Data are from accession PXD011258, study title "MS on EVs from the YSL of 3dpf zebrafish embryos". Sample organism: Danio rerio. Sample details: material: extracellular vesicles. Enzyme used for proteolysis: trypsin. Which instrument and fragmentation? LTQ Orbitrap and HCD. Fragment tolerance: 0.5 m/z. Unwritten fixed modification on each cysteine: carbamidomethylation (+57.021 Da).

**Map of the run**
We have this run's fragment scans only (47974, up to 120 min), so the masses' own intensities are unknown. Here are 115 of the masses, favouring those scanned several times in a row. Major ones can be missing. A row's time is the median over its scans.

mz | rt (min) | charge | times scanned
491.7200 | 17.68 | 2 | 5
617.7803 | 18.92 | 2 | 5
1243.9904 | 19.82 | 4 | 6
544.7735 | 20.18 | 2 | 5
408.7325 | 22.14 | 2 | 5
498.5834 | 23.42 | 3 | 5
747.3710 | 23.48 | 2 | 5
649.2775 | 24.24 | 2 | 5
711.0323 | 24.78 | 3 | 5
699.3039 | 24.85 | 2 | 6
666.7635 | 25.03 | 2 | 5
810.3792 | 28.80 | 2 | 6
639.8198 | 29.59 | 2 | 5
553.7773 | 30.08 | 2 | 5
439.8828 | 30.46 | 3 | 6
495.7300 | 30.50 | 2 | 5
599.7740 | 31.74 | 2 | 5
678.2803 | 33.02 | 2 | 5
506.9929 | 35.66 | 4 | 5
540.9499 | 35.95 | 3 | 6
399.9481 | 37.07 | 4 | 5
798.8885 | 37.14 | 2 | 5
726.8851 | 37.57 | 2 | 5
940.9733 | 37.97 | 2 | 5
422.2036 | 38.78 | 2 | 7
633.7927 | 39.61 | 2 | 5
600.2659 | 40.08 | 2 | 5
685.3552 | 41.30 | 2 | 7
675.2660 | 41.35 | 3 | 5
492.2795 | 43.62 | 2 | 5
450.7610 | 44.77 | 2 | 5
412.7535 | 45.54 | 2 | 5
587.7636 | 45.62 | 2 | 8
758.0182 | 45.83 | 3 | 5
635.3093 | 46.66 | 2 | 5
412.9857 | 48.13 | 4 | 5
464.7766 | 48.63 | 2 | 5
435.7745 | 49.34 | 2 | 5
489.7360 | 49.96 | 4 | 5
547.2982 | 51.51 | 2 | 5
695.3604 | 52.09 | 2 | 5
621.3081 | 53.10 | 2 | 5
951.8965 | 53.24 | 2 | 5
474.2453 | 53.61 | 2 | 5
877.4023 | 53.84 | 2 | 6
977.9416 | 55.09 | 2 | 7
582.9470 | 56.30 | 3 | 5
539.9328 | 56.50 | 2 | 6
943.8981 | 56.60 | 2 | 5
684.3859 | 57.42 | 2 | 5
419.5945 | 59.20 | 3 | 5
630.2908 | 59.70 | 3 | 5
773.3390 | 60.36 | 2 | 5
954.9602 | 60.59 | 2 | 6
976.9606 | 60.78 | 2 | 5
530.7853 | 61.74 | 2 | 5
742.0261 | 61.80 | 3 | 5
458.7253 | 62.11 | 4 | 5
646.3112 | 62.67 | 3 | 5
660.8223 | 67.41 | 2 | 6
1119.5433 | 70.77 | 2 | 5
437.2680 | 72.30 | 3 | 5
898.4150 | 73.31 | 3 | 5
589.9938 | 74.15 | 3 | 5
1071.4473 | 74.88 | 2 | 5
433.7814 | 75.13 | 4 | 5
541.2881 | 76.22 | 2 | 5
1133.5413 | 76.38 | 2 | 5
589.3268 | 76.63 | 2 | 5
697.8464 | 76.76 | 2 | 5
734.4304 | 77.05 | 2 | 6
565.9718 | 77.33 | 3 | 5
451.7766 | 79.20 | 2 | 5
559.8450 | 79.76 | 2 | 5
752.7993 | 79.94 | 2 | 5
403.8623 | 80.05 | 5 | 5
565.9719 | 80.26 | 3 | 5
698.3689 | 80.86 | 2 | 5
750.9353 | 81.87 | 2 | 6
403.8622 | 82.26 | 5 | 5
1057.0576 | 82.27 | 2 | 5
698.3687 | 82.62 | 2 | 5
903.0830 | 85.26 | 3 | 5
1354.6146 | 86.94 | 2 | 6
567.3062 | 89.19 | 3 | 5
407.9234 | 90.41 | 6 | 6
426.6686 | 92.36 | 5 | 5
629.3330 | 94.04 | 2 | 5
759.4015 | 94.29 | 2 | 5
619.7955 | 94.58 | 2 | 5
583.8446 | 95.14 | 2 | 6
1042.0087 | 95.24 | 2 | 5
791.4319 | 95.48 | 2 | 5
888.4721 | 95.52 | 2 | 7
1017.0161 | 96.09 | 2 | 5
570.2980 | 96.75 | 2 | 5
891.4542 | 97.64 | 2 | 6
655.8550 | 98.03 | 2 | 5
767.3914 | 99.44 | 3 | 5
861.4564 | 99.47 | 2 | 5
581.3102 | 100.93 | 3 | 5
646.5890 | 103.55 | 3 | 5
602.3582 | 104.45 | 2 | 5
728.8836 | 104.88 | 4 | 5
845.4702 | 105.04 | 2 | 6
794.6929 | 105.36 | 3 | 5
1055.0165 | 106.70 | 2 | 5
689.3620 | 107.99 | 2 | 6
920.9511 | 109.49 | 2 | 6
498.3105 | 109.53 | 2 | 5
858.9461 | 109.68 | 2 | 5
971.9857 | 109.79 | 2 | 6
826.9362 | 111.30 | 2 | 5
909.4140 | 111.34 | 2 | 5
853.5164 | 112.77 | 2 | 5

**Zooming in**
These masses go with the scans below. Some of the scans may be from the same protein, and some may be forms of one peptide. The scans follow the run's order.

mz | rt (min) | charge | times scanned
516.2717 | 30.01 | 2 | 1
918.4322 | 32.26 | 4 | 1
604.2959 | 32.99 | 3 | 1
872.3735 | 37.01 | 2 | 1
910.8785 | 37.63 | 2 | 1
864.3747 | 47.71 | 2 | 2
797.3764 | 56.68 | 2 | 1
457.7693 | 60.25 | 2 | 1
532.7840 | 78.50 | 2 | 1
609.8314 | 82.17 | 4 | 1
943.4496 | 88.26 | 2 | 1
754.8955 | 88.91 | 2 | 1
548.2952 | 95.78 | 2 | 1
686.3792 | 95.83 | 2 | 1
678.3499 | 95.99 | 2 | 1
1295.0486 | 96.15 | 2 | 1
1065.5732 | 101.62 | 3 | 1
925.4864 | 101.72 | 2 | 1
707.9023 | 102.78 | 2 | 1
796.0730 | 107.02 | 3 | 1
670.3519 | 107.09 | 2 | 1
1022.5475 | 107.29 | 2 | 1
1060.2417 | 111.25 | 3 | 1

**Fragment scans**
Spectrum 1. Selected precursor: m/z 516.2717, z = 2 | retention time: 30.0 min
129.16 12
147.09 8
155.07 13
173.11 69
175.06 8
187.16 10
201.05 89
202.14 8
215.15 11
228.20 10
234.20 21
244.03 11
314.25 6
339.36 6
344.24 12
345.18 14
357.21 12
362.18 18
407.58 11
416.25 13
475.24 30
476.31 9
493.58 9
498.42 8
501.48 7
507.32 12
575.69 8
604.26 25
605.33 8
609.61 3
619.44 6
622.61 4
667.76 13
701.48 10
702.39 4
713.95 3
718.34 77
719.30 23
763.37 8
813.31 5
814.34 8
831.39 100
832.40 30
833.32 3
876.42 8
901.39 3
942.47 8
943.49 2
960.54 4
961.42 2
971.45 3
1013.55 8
Ions assigned:
147.09 y(1)
234.20 y(2)
362.18 y(3)
475.24 y(4)
604.26 y(5)
718.34 y(6)
831.39 y(7)
416.25 y(7)++
960.54 y(8)
201.05 b(2)
314.25 b(3)
129.16 y(1)-H2O
344.24 y(3)-H2O
345.18 y(3)-NH3
814.34 y(7)-NH3
942.47 y(8)-H2O
173.11 a(2)
507.32 precursor-H2O++
476.31 y(4) M+1
605.33 y(5) M+1
719.30 y(6) M+1
832.40 y(7) M+1
961.42 y(8) M+1
Putative IDs:
* AELNELQSK 99%

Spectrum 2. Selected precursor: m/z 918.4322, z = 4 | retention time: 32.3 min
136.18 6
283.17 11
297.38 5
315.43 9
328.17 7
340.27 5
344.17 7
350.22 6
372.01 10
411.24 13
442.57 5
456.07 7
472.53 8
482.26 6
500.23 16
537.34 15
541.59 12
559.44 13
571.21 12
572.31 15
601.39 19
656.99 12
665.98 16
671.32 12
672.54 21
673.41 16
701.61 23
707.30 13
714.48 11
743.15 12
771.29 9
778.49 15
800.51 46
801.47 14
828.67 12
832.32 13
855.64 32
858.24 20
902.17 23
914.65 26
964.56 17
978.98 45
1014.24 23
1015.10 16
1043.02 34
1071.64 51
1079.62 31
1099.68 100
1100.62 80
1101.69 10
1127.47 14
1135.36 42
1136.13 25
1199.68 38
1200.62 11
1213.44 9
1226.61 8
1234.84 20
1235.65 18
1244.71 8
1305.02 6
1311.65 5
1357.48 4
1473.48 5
Ions assigned:
601.39 y(5)
672.54 y(6)
1099.68 y(21)++
1135.36 y(22)++
1071.64 b(9)
701.61 b(12)++
902.17 b(16)++
Putative IDs:
* ISEIVDEERDQSAENSLSAETGTDTHIAASNPQR 90%

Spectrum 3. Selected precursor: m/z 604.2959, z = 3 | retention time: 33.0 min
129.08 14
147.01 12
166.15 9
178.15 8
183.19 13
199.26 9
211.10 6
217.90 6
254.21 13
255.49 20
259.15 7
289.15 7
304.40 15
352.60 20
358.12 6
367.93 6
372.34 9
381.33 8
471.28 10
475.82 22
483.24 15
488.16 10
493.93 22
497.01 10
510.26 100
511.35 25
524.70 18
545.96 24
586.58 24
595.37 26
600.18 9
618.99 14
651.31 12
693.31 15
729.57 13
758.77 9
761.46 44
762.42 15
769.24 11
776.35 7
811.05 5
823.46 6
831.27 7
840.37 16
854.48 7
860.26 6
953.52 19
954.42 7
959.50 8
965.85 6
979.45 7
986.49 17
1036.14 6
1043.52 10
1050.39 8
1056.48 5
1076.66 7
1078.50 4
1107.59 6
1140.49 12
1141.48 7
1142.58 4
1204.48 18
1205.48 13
Ions assigned: no assignments
Putative IDs: no reliable match

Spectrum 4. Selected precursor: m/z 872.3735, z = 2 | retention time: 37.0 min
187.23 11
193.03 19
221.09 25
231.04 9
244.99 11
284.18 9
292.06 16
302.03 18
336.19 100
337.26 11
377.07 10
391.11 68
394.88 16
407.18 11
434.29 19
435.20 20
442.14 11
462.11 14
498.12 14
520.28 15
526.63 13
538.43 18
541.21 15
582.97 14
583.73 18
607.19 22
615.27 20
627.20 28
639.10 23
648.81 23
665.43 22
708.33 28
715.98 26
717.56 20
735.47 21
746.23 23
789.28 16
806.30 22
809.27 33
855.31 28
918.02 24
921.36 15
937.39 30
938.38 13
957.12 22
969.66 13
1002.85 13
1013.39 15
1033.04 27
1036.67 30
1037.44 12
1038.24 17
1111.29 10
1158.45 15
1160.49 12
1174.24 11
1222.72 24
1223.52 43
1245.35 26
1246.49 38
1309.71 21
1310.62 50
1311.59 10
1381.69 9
Ions assigned:
391.11 y(3)
520.28 y(4)
607.19 y(5)
809.27 y(7)
937.39 y(8)
1036.67 y(9)
1222.72 y(11)
1309.71 y(12)
221.09 b(2)
336.19 b(3)
435.20 b(4)
708.33 b(7)
789.28 b(8)-H2O
193.03 a(2)
407.18 a(4)
938.38 y(8) M+1
Putative IDs:
* GYDVSGEVQSDSEPM(+15.99)K 99%

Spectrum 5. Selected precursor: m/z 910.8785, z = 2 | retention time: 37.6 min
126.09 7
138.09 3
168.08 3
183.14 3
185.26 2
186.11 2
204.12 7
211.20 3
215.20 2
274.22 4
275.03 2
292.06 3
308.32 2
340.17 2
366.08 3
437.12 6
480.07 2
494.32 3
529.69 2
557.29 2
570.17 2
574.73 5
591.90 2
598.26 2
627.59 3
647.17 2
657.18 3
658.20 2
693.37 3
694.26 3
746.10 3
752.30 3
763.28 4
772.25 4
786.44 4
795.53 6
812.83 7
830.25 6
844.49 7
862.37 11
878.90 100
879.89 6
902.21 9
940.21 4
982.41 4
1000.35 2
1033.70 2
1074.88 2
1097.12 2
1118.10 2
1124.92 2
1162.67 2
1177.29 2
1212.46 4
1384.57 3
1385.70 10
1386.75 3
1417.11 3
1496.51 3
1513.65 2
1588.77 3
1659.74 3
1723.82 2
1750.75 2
Ions assigned:
982.41 y(8)
1212.46 y(10)
1384.57 y(12)
1513.65 y(13)
1723.82 y(15)
862.37 y(15)++
308.32 b(3)
437.12 b(4)
494.32 b(5)
940.21 b(9)
1588.77 b(14)
1496.51 y(13)-NH3
1659.74 a(15)
902.21 precursor-H2O++
Putative IDs:
* PPLEGDDDTSRM(+15.99)EEVD 99%

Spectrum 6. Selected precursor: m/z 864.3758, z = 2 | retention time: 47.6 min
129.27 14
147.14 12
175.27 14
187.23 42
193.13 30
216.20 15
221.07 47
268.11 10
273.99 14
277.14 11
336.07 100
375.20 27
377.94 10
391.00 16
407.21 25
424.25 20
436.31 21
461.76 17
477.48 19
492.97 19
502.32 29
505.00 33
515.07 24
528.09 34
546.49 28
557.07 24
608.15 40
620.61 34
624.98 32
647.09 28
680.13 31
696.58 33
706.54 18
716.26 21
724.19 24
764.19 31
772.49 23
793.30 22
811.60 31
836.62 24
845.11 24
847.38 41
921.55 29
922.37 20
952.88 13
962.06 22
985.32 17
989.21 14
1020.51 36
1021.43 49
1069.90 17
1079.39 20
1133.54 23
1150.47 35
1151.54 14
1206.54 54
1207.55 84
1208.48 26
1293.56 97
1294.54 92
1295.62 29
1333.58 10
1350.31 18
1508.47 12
Relative to scan 4, this peptide measures about 16.00 Da lighter. The peaks in common include scan 4's b(2) and b(3). Moved by the same mass: that scan's y(3) to 375.20, y(7) to 793.30, y(8) to 921.55, y(9) to 1020.51, y(11) to 1206.54.
Ions assigned:
147.14 y(1)
375.20 y(3)
793.30 y(7)
921.55 y(8)
1020.51 y(9)
1206.54 y(11)
1293.56 y(12)
221.07 b(2)
336.07 b(3)
193.13 a(2)
407.21 a(4)
922.37 y(8) M+1
1294.54 y(12) M+1
Putative IDs:
* GYDVSGEVQSDSEPMK 99%

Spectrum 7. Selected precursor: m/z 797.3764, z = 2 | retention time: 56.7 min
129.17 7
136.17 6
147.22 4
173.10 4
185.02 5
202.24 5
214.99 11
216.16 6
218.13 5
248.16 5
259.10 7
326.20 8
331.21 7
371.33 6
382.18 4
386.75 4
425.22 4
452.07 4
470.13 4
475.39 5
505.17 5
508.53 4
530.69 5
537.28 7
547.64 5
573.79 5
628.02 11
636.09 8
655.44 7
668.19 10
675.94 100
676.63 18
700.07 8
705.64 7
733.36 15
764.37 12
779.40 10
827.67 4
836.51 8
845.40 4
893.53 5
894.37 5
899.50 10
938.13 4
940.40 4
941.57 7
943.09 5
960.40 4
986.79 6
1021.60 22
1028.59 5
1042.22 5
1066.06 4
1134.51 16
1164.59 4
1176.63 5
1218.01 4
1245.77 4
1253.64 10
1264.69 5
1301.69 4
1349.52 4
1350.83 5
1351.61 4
Ions assigned:
147.22 y(1)
218.13 y(2)
505.17 y(5)
764.37 y(7)
893.53 y(8)
1021.60 y(9)
1134.51 y(10)
202.24 b(2)
1176.63 b(10)
129.17 y(1)-H2O
185.02 b(2)-NH3
Putative IDs:
* SNEELQEMQSSIAK 90%

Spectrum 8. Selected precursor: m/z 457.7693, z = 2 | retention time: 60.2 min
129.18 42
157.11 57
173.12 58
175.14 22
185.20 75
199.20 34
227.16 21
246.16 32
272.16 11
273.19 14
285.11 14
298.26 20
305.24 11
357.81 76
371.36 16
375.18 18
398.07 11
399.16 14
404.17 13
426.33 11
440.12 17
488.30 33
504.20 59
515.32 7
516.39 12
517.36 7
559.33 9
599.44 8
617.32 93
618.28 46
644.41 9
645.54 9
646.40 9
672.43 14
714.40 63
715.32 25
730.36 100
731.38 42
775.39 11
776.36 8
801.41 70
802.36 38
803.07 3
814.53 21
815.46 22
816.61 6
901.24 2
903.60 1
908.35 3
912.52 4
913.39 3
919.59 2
Ions assigned:
175.14 y(1)
246.16 y(2)
375.18 y(3)
504.20 y(4)
617.32 y(5)
730.36 y(6)
801.41 y(7)
185.20 b(2)
298.26 b(3)
157.11 a(2) or y(1)-H2O
618.28 y(5) M+1
731.38 y(6) M+1
802.36 y(7) M+1
Putative IDs:
* LALLEEAR 99%

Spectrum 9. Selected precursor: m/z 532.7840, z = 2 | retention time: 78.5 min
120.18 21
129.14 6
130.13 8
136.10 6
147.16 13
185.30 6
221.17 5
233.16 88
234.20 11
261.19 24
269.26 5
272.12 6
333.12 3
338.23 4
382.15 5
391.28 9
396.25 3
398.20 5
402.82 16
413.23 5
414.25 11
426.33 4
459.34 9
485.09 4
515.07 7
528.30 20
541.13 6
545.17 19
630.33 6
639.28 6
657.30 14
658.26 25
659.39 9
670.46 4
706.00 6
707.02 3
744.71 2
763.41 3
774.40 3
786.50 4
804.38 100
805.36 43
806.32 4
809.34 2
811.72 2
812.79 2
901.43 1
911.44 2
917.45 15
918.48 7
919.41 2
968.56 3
Ions assigned:
147.16 y(1)
391.28 y(3)
528.30 y(4)
657.30 y(5)
804.38 y(6)
402.82 y(6)++
917.45 y(7)
459.34 y(7)++
261.19 b(2)
918.48 b(7)
129.14 y(1)-H2O
130.13 y(1)-NH3
639.28 y(5)-H2O
786.50 y(6)-H2O
233.16 a(2)
919.41 b(7) M+1
Putative IDs:
* FIFEHMIK 99%

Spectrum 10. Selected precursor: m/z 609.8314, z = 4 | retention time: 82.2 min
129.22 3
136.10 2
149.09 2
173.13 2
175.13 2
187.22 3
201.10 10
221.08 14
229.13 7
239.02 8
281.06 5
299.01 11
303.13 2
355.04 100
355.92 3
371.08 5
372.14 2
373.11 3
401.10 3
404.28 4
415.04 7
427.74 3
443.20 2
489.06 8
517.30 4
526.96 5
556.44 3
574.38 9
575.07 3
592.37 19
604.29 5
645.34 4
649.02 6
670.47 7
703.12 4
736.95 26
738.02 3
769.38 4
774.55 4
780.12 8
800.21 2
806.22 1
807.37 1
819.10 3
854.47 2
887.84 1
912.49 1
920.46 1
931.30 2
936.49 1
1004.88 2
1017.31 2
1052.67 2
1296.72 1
Ions assigned:
175.13 y(1)
604.29 y(5)
854.47 y(7)
427.74 y(7)++
1052.67 y(9)
526.96 y(9)++
1296.72 y(11)
649.02 y(11)++
769.38 y(13)++
819.10 y(14)++
592.37 y(15)+++
931.30 y(16)++
1004.88 y(17)++
736.95 y(19)+++
229.13 b(2)
574.38 b(15)+++
645.34 b(6)-H2O
201.10 a(2)
489.06 b(13)-NH3+++ or b(13)-H2O+++
Putative IDs:
* VETVFSHVLKPFPTHITQAER 99%

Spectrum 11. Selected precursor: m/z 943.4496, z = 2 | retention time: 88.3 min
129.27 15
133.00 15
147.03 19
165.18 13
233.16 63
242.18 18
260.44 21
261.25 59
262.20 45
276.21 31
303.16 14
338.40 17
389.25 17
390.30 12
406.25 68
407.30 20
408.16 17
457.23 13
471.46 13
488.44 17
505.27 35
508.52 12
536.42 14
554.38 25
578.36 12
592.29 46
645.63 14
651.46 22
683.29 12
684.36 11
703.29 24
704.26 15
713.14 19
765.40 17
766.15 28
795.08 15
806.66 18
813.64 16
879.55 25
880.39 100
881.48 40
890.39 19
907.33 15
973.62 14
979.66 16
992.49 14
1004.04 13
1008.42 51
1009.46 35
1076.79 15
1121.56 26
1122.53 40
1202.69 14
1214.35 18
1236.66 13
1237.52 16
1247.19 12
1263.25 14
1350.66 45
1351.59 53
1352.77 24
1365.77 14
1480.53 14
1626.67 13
Ions assigned:
147.03 y(1)
406.25 y(3)
505.27 y(4)
592.29 y(5)
880.39 y(7)
1008.42 y(8)
1121.56 y(9)
1236.66 y(10)
1350.66 y(11)
813.64 y(13)++
261.25 b(2)
536.42 b(4)
765.40 b(6)
389.25 y(3)-NH3
703.29 y(6)-NH3
233.16 a(2)
407.30 y(3) M+1
881.48 y(7) M+1
1009.46 y(8) M+1
Putative IDs:
* FLFQNDLQCQSVCVK 99%

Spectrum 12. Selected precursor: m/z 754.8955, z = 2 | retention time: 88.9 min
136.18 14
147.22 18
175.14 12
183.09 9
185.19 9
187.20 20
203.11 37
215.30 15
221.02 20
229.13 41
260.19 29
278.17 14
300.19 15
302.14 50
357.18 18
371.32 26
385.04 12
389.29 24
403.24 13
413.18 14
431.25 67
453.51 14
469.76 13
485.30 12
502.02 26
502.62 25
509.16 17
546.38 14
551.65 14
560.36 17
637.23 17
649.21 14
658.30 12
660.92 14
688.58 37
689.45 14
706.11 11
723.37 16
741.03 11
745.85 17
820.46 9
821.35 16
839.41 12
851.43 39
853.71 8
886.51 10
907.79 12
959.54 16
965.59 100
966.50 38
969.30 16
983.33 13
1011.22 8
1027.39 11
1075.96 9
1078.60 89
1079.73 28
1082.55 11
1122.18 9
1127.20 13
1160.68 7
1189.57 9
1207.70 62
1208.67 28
Ions assigned:
147.22 y(1)
260.19 y(2)
389.29 y(3)
688.58 y(6)
851.43 y(7)
965.59 y(8)
1078.60 y(9)
1207.70 y(10)
203.11 b(2)
302.14 b(3)
431.25 b(4)
658.30 b(6)
821.35 b(7)
371.32 y(3)-H2O
485.30 y(4)-NH3
185.19 b(2)-H2O
413.18 b(4)-H2O
175.14 a(2)
403.24 a(4)
745.85 precursor-H2O++
136.18 immonium Y
689.45 y(6) M+1
966.50 y(8) M+1
1079.73 y(9) M+1
1208.67 y(10) M+1
Putative IDs:
* SDVEINYSVIEIK 99%

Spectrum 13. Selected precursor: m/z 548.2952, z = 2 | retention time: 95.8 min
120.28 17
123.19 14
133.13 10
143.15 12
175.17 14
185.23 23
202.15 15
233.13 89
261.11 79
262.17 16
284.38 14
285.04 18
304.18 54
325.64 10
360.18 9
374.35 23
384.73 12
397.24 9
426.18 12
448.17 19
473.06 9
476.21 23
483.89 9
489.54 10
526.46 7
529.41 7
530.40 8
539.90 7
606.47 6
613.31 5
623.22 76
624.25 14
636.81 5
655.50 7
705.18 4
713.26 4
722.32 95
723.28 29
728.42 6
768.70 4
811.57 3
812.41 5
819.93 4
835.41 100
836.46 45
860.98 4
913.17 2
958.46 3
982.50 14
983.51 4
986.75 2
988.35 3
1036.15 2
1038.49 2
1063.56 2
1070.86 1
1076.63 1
Ions assigned:
175.17 y(1)
304.18 y(2)
476.21 y(4)
623.22 y(5)
722.32 y(6)
835.41 y(7)
982.50 y(8)
261.11 b(2)
374.35 b(3)
233.13 a(2)
624.25 y(5) M+1
723.28 y(6) M+1
836.46 y(7) M+1
983.51 y(8) M+1
Putative IDs:
* LFIVFGDER 99%

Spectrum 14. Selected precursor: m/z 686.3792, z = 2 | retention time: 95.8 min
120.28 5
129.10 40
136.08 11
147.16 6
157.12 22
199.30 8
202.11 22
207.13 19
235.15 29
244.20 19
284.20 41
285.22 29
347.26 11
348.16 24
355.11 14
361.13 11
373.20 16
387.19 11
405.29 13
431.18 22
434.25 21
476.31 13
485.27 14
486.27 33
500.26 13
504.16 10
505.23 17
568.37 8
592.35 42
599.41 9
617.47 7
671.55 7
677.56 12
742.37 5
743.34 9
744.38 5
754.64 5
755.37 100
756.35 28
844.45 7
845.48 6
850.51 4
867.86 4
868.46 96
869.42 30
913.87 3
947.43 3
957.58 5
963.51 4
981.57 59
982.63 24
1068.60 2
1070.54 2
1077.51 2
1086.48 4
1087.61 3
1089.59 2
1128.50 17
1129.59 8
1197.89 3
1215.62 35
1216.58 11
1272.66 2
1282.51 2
Ions assigned:
147.16 y(1)
347.26 y(3)
434.25 y(4)
505.23 y(5)
592.35 y(6)
755.37 y(7)
868.46 y(8)
981.57 y(9)
1128.50 y(10)
1215.62 y(11)
157.12 b(2)
244.20 b(3)
504.16 b(5)
617.47 b(6)
850.51 y(8)-H2O
963.51 y(9)-H2O
373.20 b(4)-H2O
486.27 b(5)-H2O
129.10 a(2)
476.31 a(5)
599.41 b(6)-H2O or y(11)-H2O++
677.56 precursor-H2O++
136.08 immonium Y
756.35 y(7) M+1
869.42 y(8) M+1
982.63 y(9) M+1
1129.59 y(10) M+1
1216.58 y(11) M+1
Putative IDs:
* GVSFLLYSASVTK 99%

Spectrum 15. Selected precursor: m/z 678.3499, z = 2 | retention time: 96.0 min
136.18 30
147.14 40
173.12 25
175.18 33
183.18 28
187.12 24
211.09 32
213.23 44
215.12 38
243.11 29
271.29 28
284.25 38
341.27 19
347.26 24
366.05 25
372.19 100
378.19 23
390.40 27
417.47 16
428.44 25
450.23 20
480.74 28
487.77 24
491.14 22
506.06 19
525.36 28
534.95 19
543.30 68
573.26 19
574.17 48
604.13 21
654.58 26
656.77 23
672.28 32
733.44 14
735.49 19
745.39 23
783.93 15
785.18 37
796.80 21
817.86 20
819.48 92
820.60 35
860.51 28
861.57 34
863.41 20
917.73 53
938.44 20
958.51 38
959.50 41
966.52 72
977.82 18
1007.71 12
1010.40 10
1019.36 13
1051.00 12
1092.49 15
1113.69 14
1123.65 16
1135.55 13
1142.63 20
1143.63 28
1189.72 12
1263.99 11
Ions assigned:
147.14 y(1)
347.26 y(3)
543.30 y(5)
672.28 y(6)
819.48 y(7)
966.52 y(8)
1113.69 y(9)
243.11 b(2)
525.36 y(5)-H2O
372.19 b(3)-H2O
1092.49 b(9)-H2O
215.12 a(2)
820.60 y(7) M+1
Putative IDs:
* ELM(+15.99)FFEPVTVK 99%

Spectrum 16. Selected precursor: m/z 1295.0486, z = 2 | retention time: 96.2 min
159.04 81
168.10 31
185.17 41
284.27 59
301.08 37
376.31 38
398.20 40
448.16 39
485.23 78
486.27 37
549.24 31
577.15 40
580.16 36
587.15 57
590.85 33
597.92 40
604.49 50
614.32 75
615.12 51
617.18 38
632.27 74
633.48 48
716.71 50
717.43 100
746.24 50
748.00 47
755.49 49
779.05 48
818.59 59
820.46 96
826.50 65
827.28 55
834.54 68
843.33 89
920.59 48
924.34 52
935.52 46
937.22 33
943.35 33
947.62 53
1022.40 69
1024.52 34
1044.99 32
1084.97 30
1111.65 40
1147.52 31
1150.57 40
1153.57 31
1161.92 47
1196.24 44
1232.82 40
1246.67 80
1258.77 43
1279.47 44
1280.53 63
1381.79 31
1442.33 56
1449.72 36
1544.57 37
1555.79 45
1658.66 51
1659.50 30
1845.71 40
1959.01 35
Ions assigned:
448.16 y(4)
820.46 y(7)
935.52 y(8)
1022.40 y(9)
1150.57 y(10)
1279.47 y(11)
1658.66 y(14)
185.17 b(2)
485.23 b(4)
632.27 b(5)
1147.52 b(10)
614.32 b(5)-H2O
159.04 immonium W
1659.50 y(14) M+1
Putative IDs:
* SPWNFLGEDTYEQSDEDQDSVK 99%

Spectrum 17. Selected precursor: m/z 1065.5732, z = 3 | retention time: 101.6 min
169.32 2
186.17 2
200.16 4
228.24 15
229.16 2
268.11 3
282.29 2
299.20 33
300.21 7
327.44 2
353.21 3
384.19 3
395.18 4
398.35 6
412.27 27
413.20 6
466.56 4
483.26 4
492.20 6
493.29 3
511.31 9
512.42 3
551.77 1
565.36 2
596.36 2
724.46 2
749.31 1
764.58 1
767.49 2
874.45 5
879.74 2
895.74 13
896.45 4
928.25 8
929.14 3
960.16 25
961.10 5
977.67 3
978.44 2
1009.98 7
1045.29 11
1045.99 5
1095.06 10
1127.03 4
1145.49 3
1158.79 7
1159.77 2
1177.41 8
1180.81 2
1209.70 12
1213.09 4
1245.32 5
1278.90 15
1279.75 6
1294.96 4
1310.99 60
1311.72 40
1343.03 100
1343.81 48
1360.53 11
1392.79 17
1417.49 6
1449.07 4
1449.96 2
Ions assigned:
492.20 y(4)
960.16 y(19)++
1009.98 y(20)++
1045.29 y(21)++
1095.06 y(22)++
1158.79 y(23)++
1343.03 y(27)++
895.74 y(27)+++
1449.07 y(29)++
228.24 b(2)
299.20 b(3)
412.27 b(4)
511.31 b(5)
1294.96 b(27)++
395.18 b(4)-NH3
200.16 a(2)
413.20 b(4) M+1
512.42 b(5) M+1
Putative IDs:
* NLALVPVATQVAVPSSVGGM(+15.99)VRPVTGADM(+15.99)GIR 90%

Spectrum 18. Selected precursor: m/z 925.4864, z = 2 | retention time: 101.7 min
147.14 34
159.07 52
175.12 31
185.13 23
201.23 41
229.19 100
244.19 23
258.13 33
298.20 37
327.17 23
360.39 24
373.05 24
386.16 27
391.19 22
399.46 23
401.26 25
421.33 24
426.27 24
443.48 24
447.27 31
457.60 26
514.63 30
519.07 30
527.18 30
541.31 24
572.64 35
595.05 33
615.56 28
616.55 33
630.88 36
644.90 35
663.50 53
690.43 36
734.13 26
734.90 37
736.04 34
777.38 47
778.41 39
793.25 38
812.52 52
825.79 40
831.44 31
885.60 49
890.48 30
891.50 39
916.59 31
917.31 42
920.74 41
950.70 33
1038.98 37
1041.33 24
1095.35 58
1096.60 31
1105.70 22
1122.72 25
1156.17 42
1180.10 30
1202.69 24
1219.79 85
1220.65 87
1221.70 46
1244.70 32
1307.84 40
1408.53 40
Ions assigned:
147.14 y(1)
244.19 y(2)
391.19 y(3)
950.70 y(8)
1122.72 y(10)
1219.79 y(11)
229.19 b(2)
443.48 b(4)
373.05 y(3)-H2O
1105.70 y(10)-NH3
1202.69 y(11)-NH3
426.27 b(4)-NH3
201.23 a(2)
916.59 precursor-H2O++
Putative IDs:
* DILTTSPTAMTITIM(+15.99)PK 95%

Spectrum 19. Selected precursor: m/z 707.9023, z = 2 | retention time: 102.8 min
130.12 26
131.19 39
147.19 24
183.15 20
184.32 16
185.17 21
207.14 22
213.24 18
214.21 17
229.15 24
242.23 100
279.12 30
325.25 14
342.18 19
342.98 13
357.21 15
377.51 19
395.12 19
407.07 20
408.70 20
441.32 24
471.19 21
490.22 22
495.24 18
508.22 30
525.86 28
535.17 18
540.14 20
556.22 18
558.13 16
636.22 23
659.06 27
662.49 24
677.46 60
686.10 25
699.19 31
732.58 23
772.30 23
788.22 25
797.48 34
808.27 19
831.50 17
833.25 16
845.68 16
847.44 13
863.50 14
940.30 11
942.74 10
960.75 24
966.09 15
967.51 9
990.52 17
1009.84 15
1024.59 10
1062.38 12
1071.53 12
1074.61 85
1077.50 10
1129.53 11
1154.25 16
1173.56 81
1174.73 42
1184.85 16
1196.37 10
Ions assigned:
147.19 y(1)
377.51 y(3)
490.22 y(4)
732.58 y(6)
831.50 y(7)
960.75 y(8)
1074.61 y(9)
1173.56 y(10)
242.23 b(2)
130.12 y(1)-NH3
699.19 precursor-H2O++
1174.73 y(10) M+1
Putative IDs:
* IQVNEVELLVMK 99%

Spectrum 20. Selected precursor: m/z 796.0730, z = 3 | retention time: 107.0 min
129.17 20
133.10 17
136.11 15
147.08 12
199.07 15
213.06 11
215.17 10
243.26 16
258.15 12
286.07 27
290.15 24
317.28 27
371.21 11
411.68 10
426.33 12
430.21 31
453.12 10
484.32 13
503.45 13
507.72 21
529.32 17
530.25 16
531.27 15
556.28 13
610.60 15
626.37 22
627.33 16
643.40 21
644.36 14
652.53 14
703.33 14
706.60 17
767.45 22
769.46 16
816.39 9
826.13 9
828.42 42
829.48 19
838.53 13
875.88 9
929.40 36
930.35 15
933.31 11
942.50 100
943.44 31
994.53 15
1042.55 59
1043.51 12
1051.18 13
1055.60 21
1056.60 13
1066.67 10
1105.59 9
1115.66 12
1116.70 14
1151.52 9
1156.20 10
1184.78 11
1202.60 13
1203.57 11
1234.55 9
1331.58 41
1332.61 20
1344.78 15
Ions assigned:
147.08 y(1)
317.28 y(3)
430.21 y(4)
529.32 y(5)
643.40 y(6)
828.42 y(8)
942.50 y(9)
1055.60 y(10)
1344.78 y(12)
994.53 y(17)++
1051.18 y(18)++
286.07 b(3)
1042.55 b(9)
1202.60 b(10)
1331.58 b(11)
626.37 y(6)-NH3
258.15 a(3)
371.21 a(4)
929.40 b(8) or b(16)++
136.11 immonium Y
829.48 y(8) M+1
943.44 y(9) M+1
1043.51 b(9) M+1
1056.60 y(10) M+1
1203.57 b(10) M+1
1332.61 b(11) M+1
Putative IDs:
* N(+0.98)GLLTEHYICEINGQNVIGLK 95%

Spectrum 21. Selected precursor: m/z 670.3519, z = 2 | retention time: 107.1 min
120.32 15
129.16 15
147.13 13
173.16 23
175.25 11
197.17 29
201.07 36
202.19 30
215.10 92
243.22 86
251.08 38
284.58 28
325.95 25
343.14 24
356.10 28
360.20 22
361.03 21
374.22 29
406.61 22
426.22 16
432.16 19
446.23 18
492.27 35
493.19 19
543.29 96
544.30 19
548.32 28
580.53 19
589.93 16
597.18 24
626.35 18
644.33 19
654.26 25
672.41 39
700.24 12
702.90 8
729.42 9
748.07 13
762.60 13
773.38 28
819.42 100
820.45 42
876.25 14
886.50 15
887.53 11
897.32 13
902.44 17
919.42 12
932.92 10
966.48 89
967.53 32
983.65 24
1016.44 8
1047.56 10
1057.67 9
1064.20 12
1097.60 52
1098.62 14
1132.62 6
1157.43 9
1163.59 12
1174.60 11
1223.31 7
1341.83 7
Relative to scan 15, the neutral mass is about 16.00 Da lighter. The peaks in common include that scan's b(2), y(1), y(5), y(6), y(7) and y(8). Shifted by that mass: scan 15's y(9) to 1097.60.
Ions assigned:
147.13 y(1)
446.23 y(4)
543.29 y(5)
672.41 y(6)
819.42 y(7)
966.48 y(8)
1097.60 y(9)
243.22 b(2)
374.22 b(3)
129.16 y(1)-H2O
356.10 b(3)-H2O
215.10 a(2)
120.32 immonium F
544.30 y(5) M+1
820.45 y(7) M+1
967.53 y(8) M+1
1098.62 y(9) M+1
Putative IDs:
* ELMFFEPVTVK 99%

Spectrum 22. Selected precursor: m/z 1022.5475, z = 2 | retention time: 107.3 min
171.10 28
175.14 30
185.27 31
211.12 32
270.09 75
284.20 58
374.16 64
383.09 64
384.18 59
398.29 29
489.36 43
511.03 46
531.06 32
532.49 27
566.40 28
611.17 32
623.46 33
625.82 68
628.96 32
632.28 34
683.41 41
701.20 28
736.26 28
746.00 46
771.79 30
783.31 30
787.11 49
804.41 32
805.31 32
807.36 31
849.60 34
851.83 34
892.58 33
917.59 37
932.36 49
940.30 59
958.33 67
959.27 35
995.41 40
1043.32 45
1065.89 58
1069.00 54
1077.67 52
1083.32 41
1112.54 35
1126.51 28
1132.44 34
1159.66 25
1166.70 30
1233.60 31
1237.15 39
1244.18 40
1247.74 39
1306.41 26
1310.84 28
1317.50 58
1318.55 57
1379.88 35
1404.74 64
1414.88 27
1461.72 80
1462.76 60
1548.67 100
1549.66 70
Ions assigned:
175.14 y(1)
374.16 y(3)
489.36 y(4)
804.41 y(7)
932.36 y(8)
1159.66 y(10)
1317.50 y(12)
1404.74 y(13)
1461.72 y(14)
1548.67 y(15)
171.10 b(2)
270.09 b(3)
383.09 b(4)
1112.54 b(12)
1318.55 y(12) M+1
1462.76 y(14) M+1
1549.66 y(15) M+1
Putative IDs:
* VAVLISGSGTNLQALMDQAR 99%

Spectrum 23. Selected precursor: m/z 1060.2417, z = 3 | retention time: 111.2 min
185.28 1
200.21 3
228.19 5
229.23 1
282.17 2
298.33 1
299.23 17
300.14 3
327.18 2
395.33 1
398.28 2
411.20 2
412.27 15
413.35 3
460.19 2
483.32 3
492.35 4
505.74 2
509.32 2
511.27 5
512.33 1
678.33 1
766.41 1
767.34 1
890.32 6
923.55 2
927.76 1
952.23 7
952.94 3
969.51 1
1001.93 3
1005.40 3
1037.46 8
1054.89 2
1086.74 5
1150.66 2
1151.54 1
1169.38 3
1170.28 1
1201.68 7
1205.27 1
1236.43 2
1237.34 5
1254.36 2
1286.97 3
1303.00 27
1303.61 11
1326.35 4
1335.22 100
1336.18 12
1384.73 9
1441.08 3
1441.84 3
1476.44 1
Relative to scan 17, the neutral mass is about 15.99 Da lighter. The peaks in common include scan 17's b(2), b(3), b(4), b(5) and y(4). Moved by the same mass, divided by the ion's charge: that scan's b(27)++ to 1286.97, y(19)++ to 952.23, y(21)++ to 1037.46, y(22)++ to 1086.74, y(27)+++ to 890.32.
Ions assigned:
492.35 y(4)
678.33 y(6)
952.23 y(19)++
1037.46 y(21)++
1086.74 y(22)++
890.32 y(27)+++
1384.73 y(28)++
1441.08 y(29)++
228.19 b(2)
299.23 b(3)
412.27 b(4)
511.27 b(5)
1286.97 b(27)++
327.18 y(3)-H2O
200.21 a(2)
483.32 a(5)
413.35 b(4) M+1
512.33 b(5) M+1
Putative IDs:
* NLALVPVATQVAVPSSVGGMVRPVTGADM(+15.99)GIR 85%

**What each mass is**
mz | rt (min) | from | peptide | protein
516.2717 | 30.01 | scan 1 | AELNELQSK | top2b
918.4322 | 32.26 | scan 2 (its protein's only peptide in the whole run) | ISEIVDEERDQSAENSLSAETGTDTHIAASNPQR | ftr87 (rests on one peptide)
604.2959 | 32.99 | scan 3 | unlabelled | -
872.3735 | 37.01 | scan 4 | GYDVSGEVQSDSEPM(+15.99)K | nomo
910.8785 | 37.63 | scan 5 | PPLEGDDDTSRM(+15.99)EEVD | hsp90aa1.2
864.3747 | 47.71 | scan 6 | GYDVSGEVQSDSEPMK | nomo
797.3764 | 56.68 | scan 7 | SNEELQEMQSSIAK | smc2
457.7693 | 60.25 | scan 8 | LALLEEAR | a variant or close relative of msna
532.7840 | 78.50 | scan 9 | FIFEHMIK | sdcbp2
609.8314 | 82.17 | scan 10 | VETVFSHVLKPFPTHITQAER | rpn1
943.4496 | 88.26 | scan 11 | FLFQNDLQCQSVCVK | tm9sf2
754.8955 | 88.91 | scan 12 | SDVEINYSVIEIK | nomo
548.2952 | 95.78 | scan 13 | LFIVFGDER | slc27a2a
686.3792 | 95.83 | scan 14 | GVSFLLYSASVTK | nomo
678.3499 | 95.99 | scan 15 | ELM(+15.99)FFEPVTVK | nomo
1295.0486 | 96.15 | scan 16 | SPWNFLGEDTYEQSDEDQDSVK | clptm1
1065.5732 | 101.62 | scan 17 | NLALVPVATQVAVPSSVGGM(+15.99)VRPVTGADM(+15.99)GIR | sdcbp2
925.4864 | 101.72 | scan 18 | DILTTSPTAMTITIM(+15.99)PK | sdcbp2
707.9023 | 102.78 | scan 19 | IQVNEVELLVMK | psmd13
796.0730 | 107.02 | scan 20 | N(+0.98)GLLTEHYICEINGQNVIGLK | sdcbp2
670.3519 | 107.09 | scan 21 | ELMFFEPVTVK | nomo
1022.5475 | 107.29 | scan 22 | VAVLISGSGTNLQALMDQAR | gart
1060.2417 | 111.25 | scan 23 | NLALVPVATQVAVPSSVGGMVRPVTGADM(+15.99)GIR | sdcbp2

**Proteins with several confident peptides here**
- Scans 4, 6, 12, 14, 15 and 21: 4 peptides of BOS complex subunit NOMO1 (nomo, X1WEJ6). These scans cover residues 36-48, 207-235 and 373-383 of its 1208 residues.
- Scans 9, 17, 18, 20 and 23: 4 peptides of Sdcbp protein (sdcbp2, Q803J6). These scans cover residues 74-105, 231-251 and 257-281 of its 299 residues.